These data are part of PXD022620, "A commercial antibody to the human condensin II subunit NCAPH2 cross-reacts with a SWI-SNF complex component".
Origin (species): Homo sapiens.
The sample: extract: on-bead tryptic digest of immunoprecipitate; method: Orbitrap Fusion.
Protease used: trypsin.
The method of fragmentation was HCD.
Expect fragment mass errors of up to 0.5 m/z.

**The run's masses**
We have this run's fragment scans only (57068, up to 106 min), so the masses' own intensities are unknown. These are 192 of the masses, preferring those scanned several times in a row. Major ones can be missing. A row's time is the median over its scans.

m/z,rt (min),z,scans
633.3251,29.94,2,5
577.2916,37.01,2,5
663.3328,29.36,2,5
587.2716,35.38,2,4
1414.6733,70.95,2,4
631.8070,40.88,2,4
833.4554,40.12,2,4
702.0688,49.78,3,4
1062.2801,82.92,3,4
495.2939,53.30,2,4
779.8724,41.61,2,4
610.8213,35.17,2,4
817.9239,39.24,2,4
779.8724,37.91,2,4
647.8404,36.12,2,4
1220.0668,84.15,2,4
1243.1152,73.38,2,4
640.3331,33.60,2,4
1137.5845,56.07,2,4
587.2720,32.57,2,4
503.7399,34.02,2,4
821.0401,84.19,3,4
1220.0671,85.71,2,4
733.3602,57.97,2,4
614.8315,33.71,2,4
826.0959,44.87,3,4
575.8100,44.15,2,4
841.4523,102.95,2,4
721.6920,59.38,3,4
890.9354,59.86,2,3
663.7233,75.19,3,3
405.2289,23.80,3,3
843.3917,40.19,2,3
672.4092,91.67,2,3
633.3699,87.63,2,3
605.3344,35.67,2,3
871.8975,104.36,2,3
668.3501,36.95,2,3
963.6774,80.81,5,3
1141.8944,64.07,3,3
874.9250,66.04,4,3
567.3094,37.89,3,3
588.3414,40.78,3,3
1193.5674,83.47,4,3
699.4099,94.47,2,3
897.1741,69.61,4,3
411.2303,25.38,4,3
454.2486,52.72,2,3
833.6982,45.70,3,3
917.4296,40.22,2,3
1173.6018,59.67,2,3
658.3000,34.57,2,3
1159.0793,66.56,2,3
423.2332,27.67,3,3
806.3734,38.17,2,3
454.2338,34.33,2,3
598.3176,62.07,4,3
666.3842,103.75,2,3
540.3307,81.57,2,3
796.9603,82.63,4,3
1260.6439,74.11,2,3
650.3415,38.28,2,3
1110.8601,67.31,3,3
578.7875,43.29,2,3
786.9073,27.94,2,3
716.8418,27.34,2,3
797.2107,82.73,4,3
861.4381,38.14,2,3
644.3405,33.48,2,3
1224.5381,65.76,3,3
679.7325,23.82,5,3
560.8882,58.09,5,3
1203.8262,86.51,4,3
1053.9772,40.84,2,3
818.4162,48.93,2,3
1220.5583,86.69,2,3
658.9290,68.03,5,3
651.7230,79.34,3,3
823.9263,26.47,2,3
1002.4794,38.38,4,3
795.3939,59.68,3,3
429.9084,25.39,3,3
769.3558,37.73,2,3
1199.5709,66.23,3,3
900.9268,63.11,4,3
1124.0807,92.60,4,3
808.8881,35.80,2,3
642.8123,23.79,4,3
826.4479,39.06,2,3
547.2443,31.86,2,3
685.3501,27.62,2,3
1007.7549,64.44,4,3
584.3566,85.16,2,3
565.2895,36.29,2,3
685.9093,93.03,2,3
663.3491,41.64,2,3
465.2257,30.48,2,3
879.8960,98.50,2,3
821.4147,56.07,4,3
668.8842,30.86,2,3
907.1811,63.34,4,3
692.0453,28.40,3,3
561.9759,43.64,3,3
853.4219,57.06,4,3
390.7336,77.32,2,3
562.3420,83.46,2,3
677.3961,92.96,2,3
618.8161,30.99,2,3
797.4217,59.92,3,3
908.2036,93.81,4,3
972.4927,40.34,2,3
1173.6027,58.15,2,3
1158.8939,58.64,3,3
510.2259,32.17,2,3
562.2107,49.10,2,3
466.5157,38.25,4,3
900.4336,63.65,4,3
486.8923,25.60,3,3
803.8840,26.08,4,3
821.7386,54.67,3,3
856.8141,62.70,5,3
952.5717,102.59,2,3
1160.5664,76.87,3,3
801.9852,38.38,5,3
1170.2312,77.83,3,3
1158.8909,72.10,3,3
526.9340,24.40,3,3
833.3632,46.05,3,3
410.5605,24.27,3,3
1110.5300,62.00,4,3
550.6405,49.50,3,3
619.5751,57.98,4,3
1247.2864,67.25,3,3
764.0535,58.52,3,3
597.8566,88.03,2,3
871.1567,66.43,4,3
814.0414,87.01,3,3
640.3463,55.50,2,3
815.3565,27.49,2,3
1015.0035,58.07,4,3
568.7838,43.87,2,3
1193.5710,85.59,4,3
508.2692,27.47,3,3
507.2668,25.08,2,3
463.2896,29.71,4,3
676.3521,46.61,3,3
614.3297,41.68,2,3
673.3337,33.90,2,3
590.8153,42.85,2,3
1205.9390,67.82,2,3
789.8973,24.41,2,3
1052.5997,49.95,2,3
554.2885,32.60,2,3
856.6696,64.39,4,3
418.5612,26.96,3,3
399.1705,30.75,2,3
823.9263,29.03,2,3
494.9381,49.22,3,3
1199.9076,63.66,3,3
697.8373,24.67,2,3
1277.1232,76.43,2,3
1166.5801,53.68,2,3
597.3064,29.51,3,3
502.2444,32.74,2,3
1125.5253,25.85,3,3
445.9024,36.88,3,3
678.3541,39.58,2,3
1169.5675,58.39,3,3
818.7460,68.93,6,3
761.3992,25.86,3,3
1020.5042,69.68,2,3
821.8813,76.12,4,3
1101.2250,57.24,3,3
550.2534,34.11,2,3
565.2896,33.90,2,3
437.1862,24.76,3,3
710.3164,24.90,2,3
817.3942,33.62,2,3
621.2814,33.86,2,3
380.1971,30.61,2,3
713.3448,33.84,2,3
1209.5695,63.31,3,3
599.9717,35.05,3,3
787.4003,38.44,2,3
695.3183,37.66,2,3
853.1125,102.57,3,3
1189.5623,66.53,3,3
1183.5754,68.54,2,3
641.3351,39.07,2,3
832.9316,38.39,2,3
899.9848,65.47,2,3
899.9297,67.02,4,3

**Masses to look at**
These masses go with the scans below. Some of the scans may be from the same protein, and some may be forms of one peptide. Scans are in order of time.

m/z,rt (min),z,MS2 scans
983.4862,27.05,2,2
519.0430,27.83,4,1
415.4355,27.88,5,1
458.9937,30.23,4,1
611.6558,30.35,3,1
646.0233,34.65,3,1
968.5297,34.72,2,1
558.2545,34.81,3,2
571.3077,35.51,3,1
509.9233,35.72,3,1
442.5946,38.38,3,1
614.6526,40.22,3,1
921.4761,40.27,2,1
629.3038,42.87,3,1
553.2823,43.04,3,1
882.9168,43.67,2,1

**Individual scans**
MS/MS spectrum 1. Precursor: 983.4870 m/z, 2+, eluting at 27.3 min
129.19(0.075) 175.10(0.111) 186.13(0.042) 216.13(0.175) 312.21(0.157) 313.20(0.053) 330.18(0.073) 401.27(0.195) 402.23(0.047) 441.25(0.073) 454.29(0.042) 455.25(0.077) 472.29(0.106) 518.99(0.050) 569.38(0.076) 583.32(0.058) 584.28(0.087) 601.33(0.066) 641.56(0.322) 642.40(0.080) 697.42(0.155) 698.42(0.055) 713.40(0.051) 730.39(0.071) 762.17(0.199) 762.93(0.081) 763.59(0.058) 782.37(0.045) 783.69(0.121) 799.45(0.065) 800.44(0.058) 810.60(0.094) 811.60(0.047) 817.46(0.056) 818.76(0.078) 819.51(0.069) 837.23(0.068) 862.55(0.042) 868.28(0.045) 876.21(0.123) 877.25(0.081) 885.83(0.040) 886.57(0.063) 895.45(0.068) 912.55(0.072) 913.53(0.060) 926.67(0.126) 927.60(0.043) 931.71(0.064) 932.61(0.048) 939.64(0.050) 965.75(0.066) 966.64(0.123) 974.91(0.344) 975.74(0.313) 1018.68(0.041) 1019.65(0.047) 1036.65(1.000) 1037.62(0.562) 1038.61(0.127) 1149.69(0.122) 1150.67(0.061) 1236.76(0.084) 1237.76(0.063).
Top candidate: NTNAAEESLPEIQKEHR (0.99)
Assigned peaks: 175.10 [y1], 216.13 [b2], 312.21 [y2 or b3-H2O], 330.18 [b3], 401.27 [b4], 402.23 [b4 13C], 441.25 [y3], 454.29 [b5-H2O], 455.25 [b5-NH3], 472.29 [b5], 518.99 [y8 2+], 569.38 [y4], 583.32 [b6-H2O], 584.28 [b6-NH3], 601.33 [b6], 697.42 [y5], 698.42 [y5 13C], 713.40 [b7-NH3], 730.39 [b7], 783.69 [y13 2+], 799.45 [b8-H2O], 810.60 [y6], 811.60 [y6 13C], 817.46 [b8], 876.21 [y15 2+], 912.55 [b9-H2O], 926.67 [y16 2+], 939.64 [y7], 974.91 [parent-H2O 2+], 1018.68 [y8-H2O], 1019.65 [y8-NH3], 1036.65 [y8], 1037.62 [y8 13C], 1149.69 [y9], 1150.67 [y9 13C], 1236.76 [y10], 1237.76 [y10 13C]

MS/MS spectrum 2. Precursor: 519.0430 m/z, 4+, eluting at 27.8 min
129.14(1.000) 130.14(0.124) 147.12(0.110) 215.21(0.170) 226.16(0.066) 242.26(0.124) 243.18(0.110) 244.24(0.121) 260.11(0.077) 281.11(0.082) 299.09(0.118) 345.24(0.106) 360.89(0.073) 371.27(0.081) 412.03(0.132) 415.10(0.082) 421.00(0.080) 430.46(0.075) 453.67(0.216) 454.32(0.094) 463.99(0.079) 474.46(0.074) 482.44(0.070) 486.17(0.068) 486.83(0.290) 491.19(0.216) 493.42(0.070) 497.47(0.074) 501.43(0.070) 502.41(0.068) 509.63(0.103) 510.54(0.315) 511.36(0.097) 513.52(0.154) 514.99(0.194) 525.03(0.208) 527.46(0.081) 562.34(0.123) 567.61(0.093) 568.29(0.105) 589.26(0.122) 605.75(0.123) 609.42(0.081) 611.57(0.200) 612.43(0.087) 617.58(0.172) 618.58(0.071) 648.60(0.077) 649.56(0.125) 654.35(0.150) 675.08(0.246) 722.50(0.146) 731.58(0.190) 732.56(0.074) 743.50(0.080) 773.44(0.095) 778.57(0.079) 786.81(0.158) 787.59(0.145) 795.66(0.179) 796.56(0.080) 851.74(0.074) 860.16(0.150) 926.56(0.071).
Top candidate: LKLEQIDGHIAEHNSKIK (0.99)
Assigned peaks: 129.14 [y1-H2O], 147.12 [y1], 242.26 [b2 or y2-H2O], 260.11 [y2], 371.27 [y3-NH3], 421.00 [b7 2+], 463.99 [y8 2+], 589.26 [y5 or y10 2+], 611.57 [y16 3+], 617.58 [y11 2+], 654.35 [y17 3+], 675.08 [y12 2+], 731.58 [y13 2+], 795.66 [y14 2+], 860.16 [y15 2+], 926.56 [y8]

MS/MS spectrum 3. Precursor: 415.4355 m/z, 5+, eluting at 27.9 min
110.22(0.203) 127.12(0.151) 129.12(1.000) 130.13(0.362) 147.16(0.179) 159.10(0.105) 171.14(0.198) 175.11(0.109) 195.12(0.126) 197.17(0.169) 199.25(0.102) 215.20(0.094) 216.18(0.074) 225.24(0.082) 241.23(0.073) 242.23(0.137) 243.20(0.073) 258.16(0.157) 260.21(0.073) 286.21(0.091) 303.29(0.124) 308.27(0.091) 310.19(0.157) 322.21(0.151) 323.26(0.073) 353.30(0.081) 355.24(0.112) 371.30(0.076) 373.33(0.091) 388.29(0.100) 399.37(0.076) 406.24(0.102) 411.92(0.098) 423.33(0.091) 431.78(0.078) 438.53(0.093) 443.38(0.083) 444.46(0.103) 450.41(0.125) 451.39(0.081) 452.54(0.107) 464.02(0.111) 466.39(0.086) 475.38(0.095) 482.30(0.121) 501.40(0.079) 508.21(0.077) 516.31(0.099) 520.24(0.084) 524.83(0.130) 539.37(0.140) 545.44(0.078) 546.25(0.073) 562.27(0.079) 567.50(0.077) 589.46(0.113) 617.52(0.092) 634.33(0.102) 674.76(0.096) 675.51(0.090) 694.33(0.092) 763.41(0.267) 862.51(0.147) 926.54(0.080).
The same neutral mass as scan 2, in a different charge state and at about the same time. The peaks in common include scan 2's y1, y2, y8, y8 2+ and y11 2+.
Top candidate: LKLEQIDGHIAEHNSKIK (0.99)
Assigned peaks: 110.22 [Imm-H], 129.12 [y1-H2O], 147.16 [y1], 225.24 [b2-NH3], 242.23 [b2], 260.21 [y2], 355.24 [b3], 371.30 [y3-NH3], 388.29 [y3], 464.02 [y8 2+], 466.39 [b4-H2O], 475.38 [y4], 520.24 [y9 2+], 589.46 [y5], 617.52 [y11 2+], 674.76 [b12 2+ or y12 2+], 926.54 [y8]

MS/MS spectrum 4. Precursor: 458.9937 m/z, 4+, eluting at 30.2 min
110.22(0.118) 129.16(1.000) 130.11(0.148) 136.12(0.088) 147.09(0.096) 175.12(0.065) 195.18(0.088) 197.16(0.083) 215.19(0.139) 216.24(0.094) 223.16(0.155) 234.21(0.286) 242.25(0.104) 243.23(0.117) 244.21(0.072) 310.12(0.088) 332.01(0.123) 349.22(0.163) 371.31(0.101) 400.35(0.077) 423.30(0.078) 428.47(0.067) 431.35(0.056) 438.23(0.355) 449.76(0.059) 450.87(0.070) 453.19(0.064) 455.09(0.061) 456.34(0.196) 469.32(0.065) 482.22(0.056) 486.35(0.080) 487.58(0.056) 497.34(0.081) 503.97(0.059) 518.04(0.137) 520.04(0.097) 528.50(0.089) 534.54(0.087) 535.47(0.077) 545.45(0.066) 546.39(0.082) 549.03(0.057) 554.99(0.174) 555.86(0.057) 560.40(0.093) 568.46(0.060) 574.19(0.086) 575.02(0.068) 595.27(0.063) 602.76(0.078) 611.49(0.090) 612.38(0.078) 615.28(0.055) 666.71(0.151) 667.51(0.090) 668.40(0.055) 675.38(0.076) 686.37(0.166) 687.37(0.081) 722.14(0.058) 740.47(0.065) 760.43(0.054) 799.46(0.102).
Relative to scan 3, this peptide measures about 240.20 Da lighter. Recurring here: scan 3's b2 and y1. Moved by the same mass, divided by the ion's charge: scan 3's y5 to 349.22 (y3 here), y8 to 686.37 (y6 here), y9 2+ to 400.35 (y7 2+ here), y11 2+ to 497.34 (y9 2+ here).
Top candidate: LKLEQIDGHIAEHN[Deamidated]SK (0.99)
Assigned peaks: 110.22 [Imm-H], 129.16 [y1-H2O], 147.09 [y1], 175.12 [y3 2+], 234.21 [y2], 242.25 [b2], 349.22 [y3], 400.35 [y7 2+], 456.34 [a4], 486.35 [y4], 497.34 [y9 2+], 518.04 [b9 2+], 554.99 [y10 2+], 574.19 [y15 3+ or b10 2+], 611.49 [y11 2+], 615.28 [y5], 675.38 [y12 2+], 686.37 [y6], 687.37 [y6 13C], 799.46 [y7]

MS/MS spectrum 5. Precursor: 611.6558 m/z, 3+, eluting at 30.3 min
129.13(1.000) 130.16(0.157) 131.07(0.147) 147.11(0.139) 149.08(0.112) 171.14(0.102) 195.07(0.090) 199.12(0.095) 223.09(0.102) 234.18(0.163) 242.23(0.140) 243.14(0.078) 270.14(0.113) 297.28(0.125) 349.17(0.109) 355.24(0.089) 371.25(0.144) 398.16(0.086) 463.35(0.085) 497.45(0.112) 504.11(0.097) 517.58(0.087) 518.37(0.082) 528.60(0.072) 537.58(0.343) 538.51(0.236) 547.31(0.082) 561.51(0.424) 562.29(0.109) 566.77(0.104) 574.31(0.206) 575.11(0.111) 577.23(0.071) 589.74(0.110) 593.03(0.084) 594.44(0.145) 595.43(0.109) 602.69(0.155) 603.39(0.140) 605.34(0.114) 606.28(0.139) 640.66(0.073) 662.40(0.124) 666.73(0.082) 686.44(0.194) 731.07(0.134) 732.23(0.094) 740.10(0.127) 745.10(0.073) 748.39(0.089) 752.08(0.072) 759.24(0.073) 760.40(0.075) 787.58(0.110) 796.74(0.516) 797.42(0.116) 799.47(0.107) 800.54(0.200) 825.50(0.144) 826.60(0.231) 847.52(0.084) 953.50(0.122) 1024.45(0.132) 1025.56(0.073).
The same neutral mass as scan 4, in a different charge state and at about the same time. The peaks in common include scan 4's b2, y1, y2, y3, y6, y7 and y9 2+.
Top candidate: LKLEQIDGHIAEHN[Deamidated]SK (0.98)
Assigned peaks: 129.13 [y1-H2O], 147.11 [y1], 234.18 [y2], 242.23 [b2], 349.17 [y3], 355.24 [b3], 497.45 [y9 2+], 574.31 [b10 2+ or y15 3+], 594.44 [b5-H2O], 686.44 [y6], 740.10 [y13 2+], 796.74 [y14 2+], 799.47 [y7], 800.54 [b14 2+]

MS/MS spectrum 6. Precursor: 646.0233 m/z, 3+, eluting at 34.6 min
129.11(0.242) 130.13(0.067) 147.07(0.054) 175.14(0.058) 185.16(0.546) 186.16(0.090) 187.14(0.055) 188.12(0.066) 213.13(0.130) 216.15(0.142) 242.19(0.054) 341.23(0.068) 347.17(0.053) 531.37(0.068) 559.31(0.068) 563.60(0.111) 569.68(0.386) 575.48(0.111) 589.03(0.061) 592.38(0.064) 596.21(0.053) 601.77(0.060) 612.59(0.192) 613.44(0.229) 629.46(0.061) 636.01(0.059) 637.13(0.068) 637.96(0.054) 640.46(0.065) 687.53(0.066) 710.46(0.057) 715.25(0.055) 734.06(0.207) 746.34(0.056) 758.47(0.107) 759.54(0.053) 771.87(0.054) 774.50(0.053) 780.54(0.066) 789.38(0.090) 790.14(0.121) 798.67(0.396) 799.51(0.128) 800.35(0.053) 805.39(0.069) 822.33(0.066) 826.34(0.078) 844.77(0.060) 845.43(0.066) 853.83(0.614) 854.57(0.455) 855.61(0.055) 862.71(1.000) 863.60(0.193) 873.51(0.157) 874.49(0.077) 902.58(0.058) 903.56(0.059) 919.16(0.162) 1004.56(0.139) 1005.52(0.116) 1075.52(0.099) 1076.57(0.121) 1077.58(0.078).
Top candidate: VIQENEHALQKDALSIK (0.99)
Assigned peaks: 129.11 [y1-H2O], 147.07 [y1], 185.16 [a2], 213.13 [b2], 242.19 [y2-H2O], 341.23 [b3], 347.17 [y3], 531.37 [y5], 575.48 [y15 3+], 612.59 [y11 2+], 613.44 [y16 3+], 734.06 [y13 2+], 774.50 [y7], 789.38 [y14-H2O 2+], 798.67 [y14 2+], 862.71 [y15 2+], 902.58 [y8], 919.16 [y16 2+]

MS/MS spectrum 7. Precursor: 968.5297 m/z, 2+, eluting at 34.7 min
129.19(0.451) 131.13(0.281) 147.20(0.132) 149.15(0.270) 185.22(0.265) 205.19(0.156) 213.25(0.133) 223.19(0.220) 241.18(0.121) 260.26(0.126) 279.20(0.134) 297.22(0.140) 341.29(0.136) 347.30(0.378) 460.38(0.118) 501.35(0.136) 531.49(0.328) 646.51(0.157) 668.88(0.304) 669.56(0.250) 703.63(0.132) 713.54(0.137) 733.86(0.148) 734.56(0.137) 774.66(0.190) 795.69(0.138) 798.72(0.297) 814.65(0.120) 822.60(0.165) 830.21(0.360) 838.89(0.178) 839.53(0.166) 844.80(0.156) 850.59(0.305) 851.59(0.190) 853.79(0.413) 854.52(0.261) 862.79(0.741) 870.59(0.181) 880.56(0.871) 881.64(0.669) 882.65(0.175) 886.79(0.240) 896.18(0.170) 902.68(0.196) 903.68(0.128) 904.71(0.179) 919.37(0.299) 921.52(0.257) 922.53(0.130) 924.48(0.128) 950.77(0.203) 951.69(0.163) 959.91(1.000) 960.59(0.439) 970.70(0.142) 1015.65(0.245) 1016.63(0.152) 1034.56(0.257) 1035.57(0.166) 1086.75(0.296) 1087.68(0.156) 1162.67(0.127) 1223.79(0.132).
The same neutral mass as scan 6, at another charge and at about the same time. Recurring here: that scan's b3, y1, y3, y5, y7, y8, y14 2+ and y15 2+.
Top candidate: VIQENEHALQKDALSIK (0.99)
Assigned peaks: 129.19 [y1-H2O], 147.20 [y1], 185.22 [a2], 213.25 [b2], 260.26 [y2], 341.29 [b3], 347.30 [y3], 460.38 [y4], 531.49 [y5], 646.51 [y6], 703.63 [b12 2+], 713.54 [b6], 774.66 [y7], 795.69 [b14 2+], 798.72 [y14 2+], 850.59 [b7], 851.59 [b7 13C], 862.79 [y15 2+], 902.68 [y8], 903.68 [y8 13C], 921.52 [b8], 922.53 [b8 13C], 959.91 [parent-H2O 2+], 1015.65 [y9], 1034.56 [b9], 1035.57 [b9 13C], 1086.75 [y10], 1087.68 [y10 13C], 1162.67 [b10], 1223.79 [y11]

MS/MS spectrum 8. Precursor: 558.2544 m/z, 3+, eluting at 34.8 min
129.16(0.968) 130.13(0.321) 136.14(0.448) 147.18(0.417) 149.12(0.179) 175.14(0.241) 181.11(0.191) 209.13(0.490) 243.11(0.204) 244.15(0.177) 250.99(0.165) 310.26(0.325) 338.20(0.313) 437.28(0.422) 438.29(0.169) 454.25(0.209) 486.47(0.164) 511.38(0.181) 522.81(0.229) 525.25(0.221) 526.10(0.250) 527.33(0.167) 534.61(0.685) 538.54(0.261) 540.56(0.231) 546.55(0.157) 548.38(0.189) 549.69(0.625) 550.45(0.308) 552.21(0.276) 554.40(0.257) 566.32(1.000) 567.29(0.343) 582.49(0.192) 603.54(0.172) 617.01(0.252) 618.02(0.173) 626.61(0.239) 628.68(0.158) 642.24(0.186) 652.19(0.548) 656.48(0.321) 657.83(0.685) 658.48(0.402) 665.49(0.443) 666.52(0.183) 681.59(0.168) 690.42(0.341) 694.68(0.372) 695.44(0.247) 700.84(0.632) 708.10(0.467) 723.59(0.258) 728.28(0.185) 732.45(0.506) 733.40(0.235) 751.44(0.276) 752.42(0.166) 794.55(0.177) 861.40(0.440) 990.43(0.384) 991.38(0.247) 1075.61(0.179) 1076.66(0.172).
Top candidate: EEGRYDEEVEVYR (0.99)
Assigned peaks: 136.14 [Imm-Y], 175.14 [y1], 338.20 [y2], 437.28 [y3], 438.29 [y3 13C], 454.25 [b4-H2O], 548.38 [y4-H2O], 554.40 [b9 2+], 566.32 [y4], 567.29 [y4 13C], 665.49 [y5], 666.52 [y5 13C], 708.10 [y11 2+], 794.55 [y6]

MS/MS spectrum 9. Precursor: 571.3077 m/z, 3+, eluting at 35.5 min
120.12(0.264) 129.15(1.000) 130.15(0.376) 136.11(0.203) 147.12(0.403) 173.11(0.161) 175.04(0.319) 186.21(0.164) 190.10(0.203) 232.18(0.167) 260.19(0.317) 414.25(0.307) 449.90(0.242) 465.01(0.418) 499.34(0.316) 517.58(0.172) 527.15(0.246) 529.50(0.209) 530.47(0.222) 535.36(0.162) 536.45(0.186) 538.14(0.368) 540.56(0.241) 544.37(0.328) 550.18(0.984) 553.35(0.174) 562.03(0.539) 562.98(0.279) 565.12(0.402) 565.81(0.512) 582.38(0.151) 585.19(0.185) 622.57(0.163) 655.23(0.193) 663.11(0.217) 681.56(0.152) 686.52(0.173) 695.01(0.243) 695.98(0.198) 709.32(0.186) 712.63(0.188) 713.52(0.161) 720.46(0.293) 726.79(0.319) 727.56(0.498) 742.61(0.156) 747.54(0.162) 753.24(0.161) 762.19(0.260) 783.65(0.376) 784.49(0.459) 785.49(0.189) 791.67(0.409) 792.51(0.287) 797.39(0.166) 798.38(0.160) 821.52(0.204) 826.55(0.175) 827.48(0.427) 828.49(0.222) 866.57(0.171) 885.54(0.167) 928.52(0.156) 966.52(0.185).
Top candidate: EKIITIEETHEELK (0.35)
Assigned peaks: 129.15 [y1-H2O], 147.12 [y1], 186.21 [b3 2+], 260.19 [y2], 414.25 [b7 2+], 529.50 [b9 2+], 585.19 [b5], 655.23 [y5], 726.79 [b12 2+], 783.65 [b13 2+], 827.48 [b7], 828.49 [b7 13C], 885.54 [y7]

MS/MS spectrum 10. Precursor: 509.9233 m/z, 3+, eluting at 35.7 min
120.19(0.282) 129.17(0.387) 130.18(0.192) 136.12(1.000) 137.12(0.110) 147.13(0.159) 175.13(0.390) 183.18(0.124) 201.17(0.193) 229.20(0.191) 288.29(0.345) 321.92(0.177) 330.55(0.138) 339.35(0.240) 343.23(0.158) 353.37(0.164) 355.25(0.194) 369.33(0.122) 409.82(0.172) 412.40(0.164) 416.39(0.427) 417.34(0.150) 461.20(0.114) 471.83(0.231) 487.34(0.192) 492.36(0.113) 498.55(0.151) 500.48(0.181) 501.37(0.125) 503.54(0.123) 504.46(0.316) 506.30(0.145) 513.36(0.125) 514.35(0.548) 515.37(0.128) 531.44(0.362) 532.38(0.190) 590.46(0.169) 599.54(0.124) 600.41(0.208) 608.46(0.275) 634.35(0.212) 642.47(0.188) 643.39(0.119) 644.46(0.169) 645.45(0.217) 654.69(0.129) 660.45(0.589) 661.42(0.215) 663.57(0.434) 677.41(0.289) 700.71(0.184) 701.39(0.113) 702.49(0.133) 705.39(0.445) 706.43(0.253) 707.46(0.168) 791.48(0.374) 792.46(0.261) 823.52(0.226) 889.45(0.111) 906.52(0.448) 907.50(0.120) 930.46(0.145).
Top candidate: DSFRQAYEDLRK (0.99)
Assigned peaks: 120.19 [Imm-F], 129.17 [y1-H2O], 136.12 [Imm-Y], 147.13 [y1], 175.13 [a2], 353.37 [b6 2+], 412.40 [y6 2+], 416.39 [y3], 417.34 [y3 13C], 506.30 [b4], 513.36 [y4-H2O], 514.35 [y4-NH3], 515.37 [y4-NH3 13C], 531.44 [y4], 634.35 [b5], 642.47 [y5-H2O], 660.45 [y5], 661.42 [y5 13C], 663.57 [y10 2+], 705.39 [b6], 706.43 [b6 13C], 823.52 [y6]

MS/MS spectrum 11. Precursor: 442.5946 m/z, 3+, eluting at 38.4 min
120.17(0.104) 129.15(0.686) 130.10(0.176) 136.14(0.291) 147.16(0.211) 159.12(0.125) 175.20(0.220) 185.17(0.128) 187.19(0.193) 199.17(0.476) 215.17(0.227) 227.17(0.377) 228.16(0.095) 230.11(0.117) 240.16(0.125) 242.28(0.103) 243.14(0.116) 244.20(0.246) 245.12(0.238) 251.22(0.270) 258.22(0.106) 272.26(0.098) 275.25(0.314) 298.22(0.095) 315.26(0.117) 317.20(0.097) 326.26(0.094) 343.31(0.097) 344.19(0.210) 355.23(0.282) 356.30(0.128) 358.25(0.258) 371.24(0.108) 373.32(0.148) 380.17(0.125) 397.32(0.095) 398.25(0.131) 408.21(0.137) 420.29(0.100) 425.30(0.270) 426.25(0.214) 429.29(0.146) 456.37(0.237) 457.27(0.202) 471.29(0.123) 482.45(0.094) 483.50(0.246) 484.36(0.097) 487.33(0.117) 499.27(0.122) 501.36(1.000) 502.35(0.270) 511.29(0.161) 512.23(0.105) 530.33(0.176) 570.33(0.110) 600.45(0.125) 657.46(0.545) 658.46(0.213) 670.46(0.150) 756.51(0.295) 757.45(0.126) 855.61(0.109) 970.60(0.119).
Top candidate: ILEDVVGVPEKK (0.99)
Assigned peaks: 129.15 [y1-H2O], 147.16 [y1], 199.17 [a2], 227.17 [b2], 251.22 [y4 2+], 258.22 [y2-NH3], 275.25 [y2], 471.29 [b4], 501.36 [y4], 502.35 [y4 13C], 570.33 [b5], 600.45 [y5], 657.46 [y6], 658.46 [y6 13C], 756.51 [y7], 757.45 [y7 13C], 855.61 [y8], 970.60 [y9]

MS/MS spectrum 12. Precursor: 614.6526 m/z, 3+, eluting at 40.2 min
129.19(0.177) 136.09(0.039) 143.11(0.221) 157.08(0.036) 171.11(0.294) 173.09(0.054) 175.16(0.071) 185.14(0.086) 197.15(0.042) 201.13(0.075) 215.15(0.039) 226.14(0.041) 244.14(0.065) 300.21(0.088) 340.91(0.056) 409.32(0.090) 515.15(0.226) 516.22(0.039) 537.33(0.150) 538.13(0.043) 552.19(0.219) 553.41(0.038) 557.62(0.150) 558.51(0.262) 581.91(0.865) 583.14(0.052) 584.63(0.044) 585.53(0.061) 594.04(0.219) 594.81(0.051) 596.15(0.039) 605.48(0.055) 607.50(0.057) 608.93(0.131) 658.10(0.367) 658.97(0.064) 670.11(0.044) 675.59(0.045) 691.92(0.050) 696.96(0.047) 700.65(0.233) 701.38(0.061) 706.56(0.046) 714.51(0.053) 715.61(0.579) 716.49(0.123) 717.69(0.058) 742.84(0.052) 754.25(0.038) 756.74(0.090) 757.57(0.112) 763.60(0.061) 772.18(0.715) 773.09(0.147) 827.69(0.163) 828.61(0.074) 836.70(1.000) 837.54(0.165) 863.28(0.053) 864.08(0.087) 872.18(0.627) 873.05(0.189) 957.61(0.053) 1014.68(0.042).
Top candidate: VAELDKITYERDSFR (0.99)
Assigned peaks: 136.09 [Imm-Y], 143.11 [a2], 157.08 [y1-H2O], 171.11 [b2], 175.16 [y1], 300.21 [b3], 409.32 [y3], 515.15 [y12 3+], 537.33 [y8 2+], 581.91 [b10 2+ or y14 3+], 594.04 [y9 2+], 608.93 [parent-H2O 3+], 658.10 [y10 2+], 715.61 [y11 2+], 772.18 [y12 2+], 836.70 [y13 2+], 872.18 [y14 2+]

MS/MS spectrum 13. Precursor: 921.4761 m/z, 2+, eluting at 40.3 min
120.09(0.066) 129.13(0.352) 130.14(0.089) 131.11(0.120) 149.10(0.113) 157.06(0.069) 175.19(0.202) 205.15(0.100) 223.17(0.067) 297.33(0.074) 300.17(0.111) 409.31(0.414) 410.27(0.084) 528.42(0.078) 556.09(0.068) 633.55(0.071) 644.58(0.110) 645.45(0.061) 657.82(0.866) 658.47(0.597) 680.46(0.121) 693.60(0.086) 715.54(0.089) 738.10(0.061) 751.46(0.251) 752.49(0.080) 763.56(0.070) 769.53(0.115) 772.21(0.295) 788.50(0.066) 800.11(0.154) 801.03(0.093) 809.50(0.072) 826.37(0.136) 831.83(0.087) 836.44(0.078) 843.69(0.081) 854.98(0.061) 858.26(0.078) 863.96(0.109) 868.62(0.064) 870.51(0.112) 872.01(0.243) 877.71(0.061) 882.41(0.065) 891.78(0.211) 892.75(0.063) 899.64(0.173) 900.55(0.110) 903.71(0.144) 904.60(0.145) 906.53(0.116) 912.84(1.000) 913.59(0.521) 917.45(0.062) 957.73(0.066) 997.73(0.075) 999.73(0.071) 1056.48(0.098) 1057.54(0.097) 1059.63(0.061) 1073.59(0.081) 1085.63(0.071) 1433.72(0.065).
The same neutral mass as scan 12, in a different charge state and at about the same time. Shared peaks include that scan's b3, y1, y3, y10 2+, y11 2+, y12 2+, y13 2+ and y14 2+.
Top candidate: VAELDKITYERDSFR (0.99)
Assigned peaks: 120.09 [Imm-F], 175.19 [y1], 300.17 [b3], 409.31 [y3], 410.27 [y3 13C], 528.42 [b5], 657.82 [y10 2+], 680.46 [y5], 715.54 [y11 2+], 751.46 [b7-H2O], 769.53 [b7], 772.21 [y12 2+], 809.50 [y6], 836.44 [y13 2+], 870.51 [b8], 872.01 [y14 2+], 912.84 [parent-H2O 2+], 1056.48 [y8-NH3], 1073.59 [y8], 1433.72 [b12]

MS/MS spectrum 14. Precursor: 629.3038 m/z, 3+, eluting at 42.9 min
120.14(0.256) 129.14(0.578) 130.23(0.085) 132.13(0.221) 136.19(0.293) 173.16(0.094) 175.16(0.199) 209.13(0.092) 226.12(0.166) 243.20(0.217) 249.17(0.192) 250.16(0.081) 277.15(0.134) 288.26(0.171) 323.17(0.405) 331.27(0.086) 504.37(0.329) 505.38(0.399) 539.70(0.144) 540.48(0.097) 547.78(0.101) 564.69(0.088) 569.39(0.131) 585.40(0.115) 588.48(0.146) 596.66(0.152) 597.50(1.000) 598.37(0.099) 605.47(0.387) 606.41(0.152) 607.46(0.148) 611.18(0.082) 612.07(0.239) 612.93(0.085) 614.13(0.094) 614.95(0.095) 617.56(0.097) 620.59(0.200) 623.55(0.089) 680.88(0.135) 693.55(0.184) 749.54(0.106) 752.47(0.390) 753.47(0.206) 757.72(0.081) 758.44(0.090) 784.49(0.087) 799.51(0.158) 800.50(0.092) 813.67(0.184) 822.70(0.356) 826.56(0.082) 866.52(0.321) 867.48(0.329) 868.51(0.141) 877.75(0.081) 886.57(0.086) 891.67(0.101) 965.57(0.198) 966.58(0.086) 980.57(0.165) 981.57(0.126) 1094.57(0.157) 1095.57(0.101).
Top candidate: NQEEYKEVNFTSELR (0.99)
Assigned peaks: 120.14 [Imm-F], 136.19 [Imm-Y], 175.16 [y1], 226.12 [b2-NH3], 243.20 [b2], 288.26 [y2], 504.37 [y4], 547.78 [y9 2+], 605.47 [y5], 606.41 [y5 13C], 612.07 [y10 2+], 623.55 [parent-H2O 3+], 693.55 [y11 2+], 752.47 [y6], 753.47 [y6 13C], 822.70 [y13 2+], 866.52 [y7], 886.57 [y14 2+], 965.57 [y8], 966.58 [y8 13C], 1094.57 [y9], 1095.57 [y9 13C]

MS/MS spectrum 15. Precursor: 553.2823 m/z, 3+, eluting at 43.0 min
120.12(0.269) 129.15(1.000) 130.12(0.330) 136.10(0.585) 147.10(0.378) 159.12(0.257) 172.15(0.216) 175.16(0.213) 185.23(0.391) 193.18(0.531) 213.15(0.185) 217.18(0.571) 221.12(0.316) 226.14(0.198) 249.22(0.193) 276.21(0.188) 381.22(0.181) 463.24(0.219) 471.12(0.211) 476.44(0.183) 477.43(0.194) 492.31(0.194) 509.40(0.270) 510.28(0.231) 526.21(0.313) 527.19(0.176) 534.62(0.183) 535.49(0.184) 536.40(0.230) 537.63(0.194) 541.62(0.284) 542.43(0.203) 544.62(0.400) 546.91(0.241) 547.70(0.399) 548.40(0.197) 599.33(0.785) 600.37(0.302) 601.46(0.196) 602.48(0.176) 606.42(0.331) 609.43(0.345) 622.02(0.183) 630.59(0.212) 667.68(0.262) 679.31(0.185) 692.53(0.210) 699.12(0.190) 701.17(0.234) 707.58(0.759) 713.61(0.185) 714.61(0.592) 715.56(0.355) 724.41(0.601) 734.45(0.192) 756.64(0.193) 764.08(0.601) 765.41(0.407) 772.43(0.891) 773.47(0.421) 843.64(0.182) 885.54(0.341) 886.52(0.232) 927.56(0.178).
Top candidate: LCRPCQAAVEYYIK at M+1 (0.75)
Assigned peaks: 129.15 [y1-H2O], 136.10 [Imm-Y], 147.10 [y1], 217.18 [b2], 536.40 [b10 2+], 772.43 [b7 or y13 2+], 885.54 [y7], 886.52 [y7 13C]

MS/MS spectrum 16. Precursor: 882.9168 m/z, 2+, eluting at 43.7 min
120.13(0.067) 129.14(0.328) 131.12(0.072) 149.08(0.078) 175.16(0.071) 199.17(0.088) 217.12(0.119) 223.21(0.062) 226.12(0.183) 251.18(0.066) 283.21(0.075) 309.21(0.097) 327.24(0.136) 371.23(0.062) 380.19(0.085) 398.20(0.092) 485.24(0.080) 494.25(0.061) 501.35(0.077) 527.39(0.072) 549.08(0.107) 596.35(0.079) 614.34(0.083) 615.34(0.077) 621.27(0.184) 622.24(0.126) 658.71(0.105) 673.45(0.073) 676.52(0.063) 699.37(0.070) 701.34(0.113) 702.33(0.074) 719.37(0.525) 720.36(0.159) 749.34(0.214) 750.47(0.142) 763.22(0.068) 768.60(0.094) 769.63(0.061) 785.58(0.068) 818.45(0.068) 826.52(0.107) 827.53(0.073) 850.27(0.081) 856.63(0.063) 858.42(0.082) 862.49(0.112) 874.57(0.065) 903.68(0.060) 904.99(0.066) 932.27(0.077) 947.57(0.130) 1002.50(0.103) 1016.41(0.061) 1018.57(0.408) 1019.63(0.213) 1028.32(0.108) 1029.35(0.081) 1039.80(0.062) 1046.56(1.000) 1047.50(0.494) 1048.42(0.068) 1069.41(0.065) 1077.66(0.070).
Top candidate: RFCVDQPTVPQTASES (0.90)
Assigned peaks: 120.13 [Imm-F], 129.14 [a1], 217.12 [y2-H2O], 494.25 [y5], 621.27 [b5], 622.24 [y6], 701.34 [y7-H2O], 719.37 [y7], 720.36 [y7 13C], 749.34 [b6], 947.57 [b8], 1016.41 [y10], 1018.57 [a9], 1046.56 [b9], 1047.50 [b9 13C]

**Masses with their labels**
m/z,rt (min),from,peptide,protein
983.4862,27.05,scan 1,NTNAAEESLPEIQKEHR,SMC4
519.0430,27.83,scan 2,LKLEQIDGHIAEHNSKIK,SMC4
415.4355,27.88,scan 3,LKLEQIDGHIAEHNSKIK,SMC4
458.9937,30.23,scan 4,LKLEQIDGHIAEHN[Deamidated]SK,SMC4
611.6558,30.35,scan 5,LKLEQIDGHIAEHN[Deamidated]SK,SMC4
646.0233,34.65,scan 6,VIQENEHALQKDALSIK,SMC4
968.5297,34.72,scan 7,VIQENEHALQKDALSIK,SMC4
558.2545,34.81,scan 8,EEGRYDEEVEVYR,TMEM201
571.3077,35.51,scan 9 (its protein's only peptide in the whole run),EKIITIEETHEELK (only a guess),"TOPBP1, if the peptide is right (rests on one peptide)"
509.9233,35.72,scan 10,DSFRQAYEDLRK,SMC4
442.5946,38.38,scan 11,ILEDVVGVPEKK,TPX2
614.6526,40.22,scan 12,VAELDKITYERDSFR,SMC4
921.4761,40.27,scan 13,VAELDKITYERDSFR,SMC4
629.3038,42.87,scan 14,NQEEYKEVNFTSELR,TPX2
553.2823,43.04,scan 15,LCRPCQAAVEYYIK at M+1 (uncertain),"TMEM201, if the peptide is right"
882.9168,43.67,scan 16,RFCVDQPTVPQTASES,BCL7B

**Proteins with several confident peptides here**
- Scans 1, 2, 3, 4, 5, 6, 7, 10, 12 and 13: 6 peptides of Structural maintenance of chromosomes protein 4 (SMC4, Q9NTJ3). These scans cover residues 975-991, 999-1033 and 1107-1129 of its 1288 residues.
- Scans 11 and 14: 2 peptides of Targeting protein for Xklp2 (TPX2, Q9ULW0). These scans cover residues 274-288 and 466-477 of its 747 residues.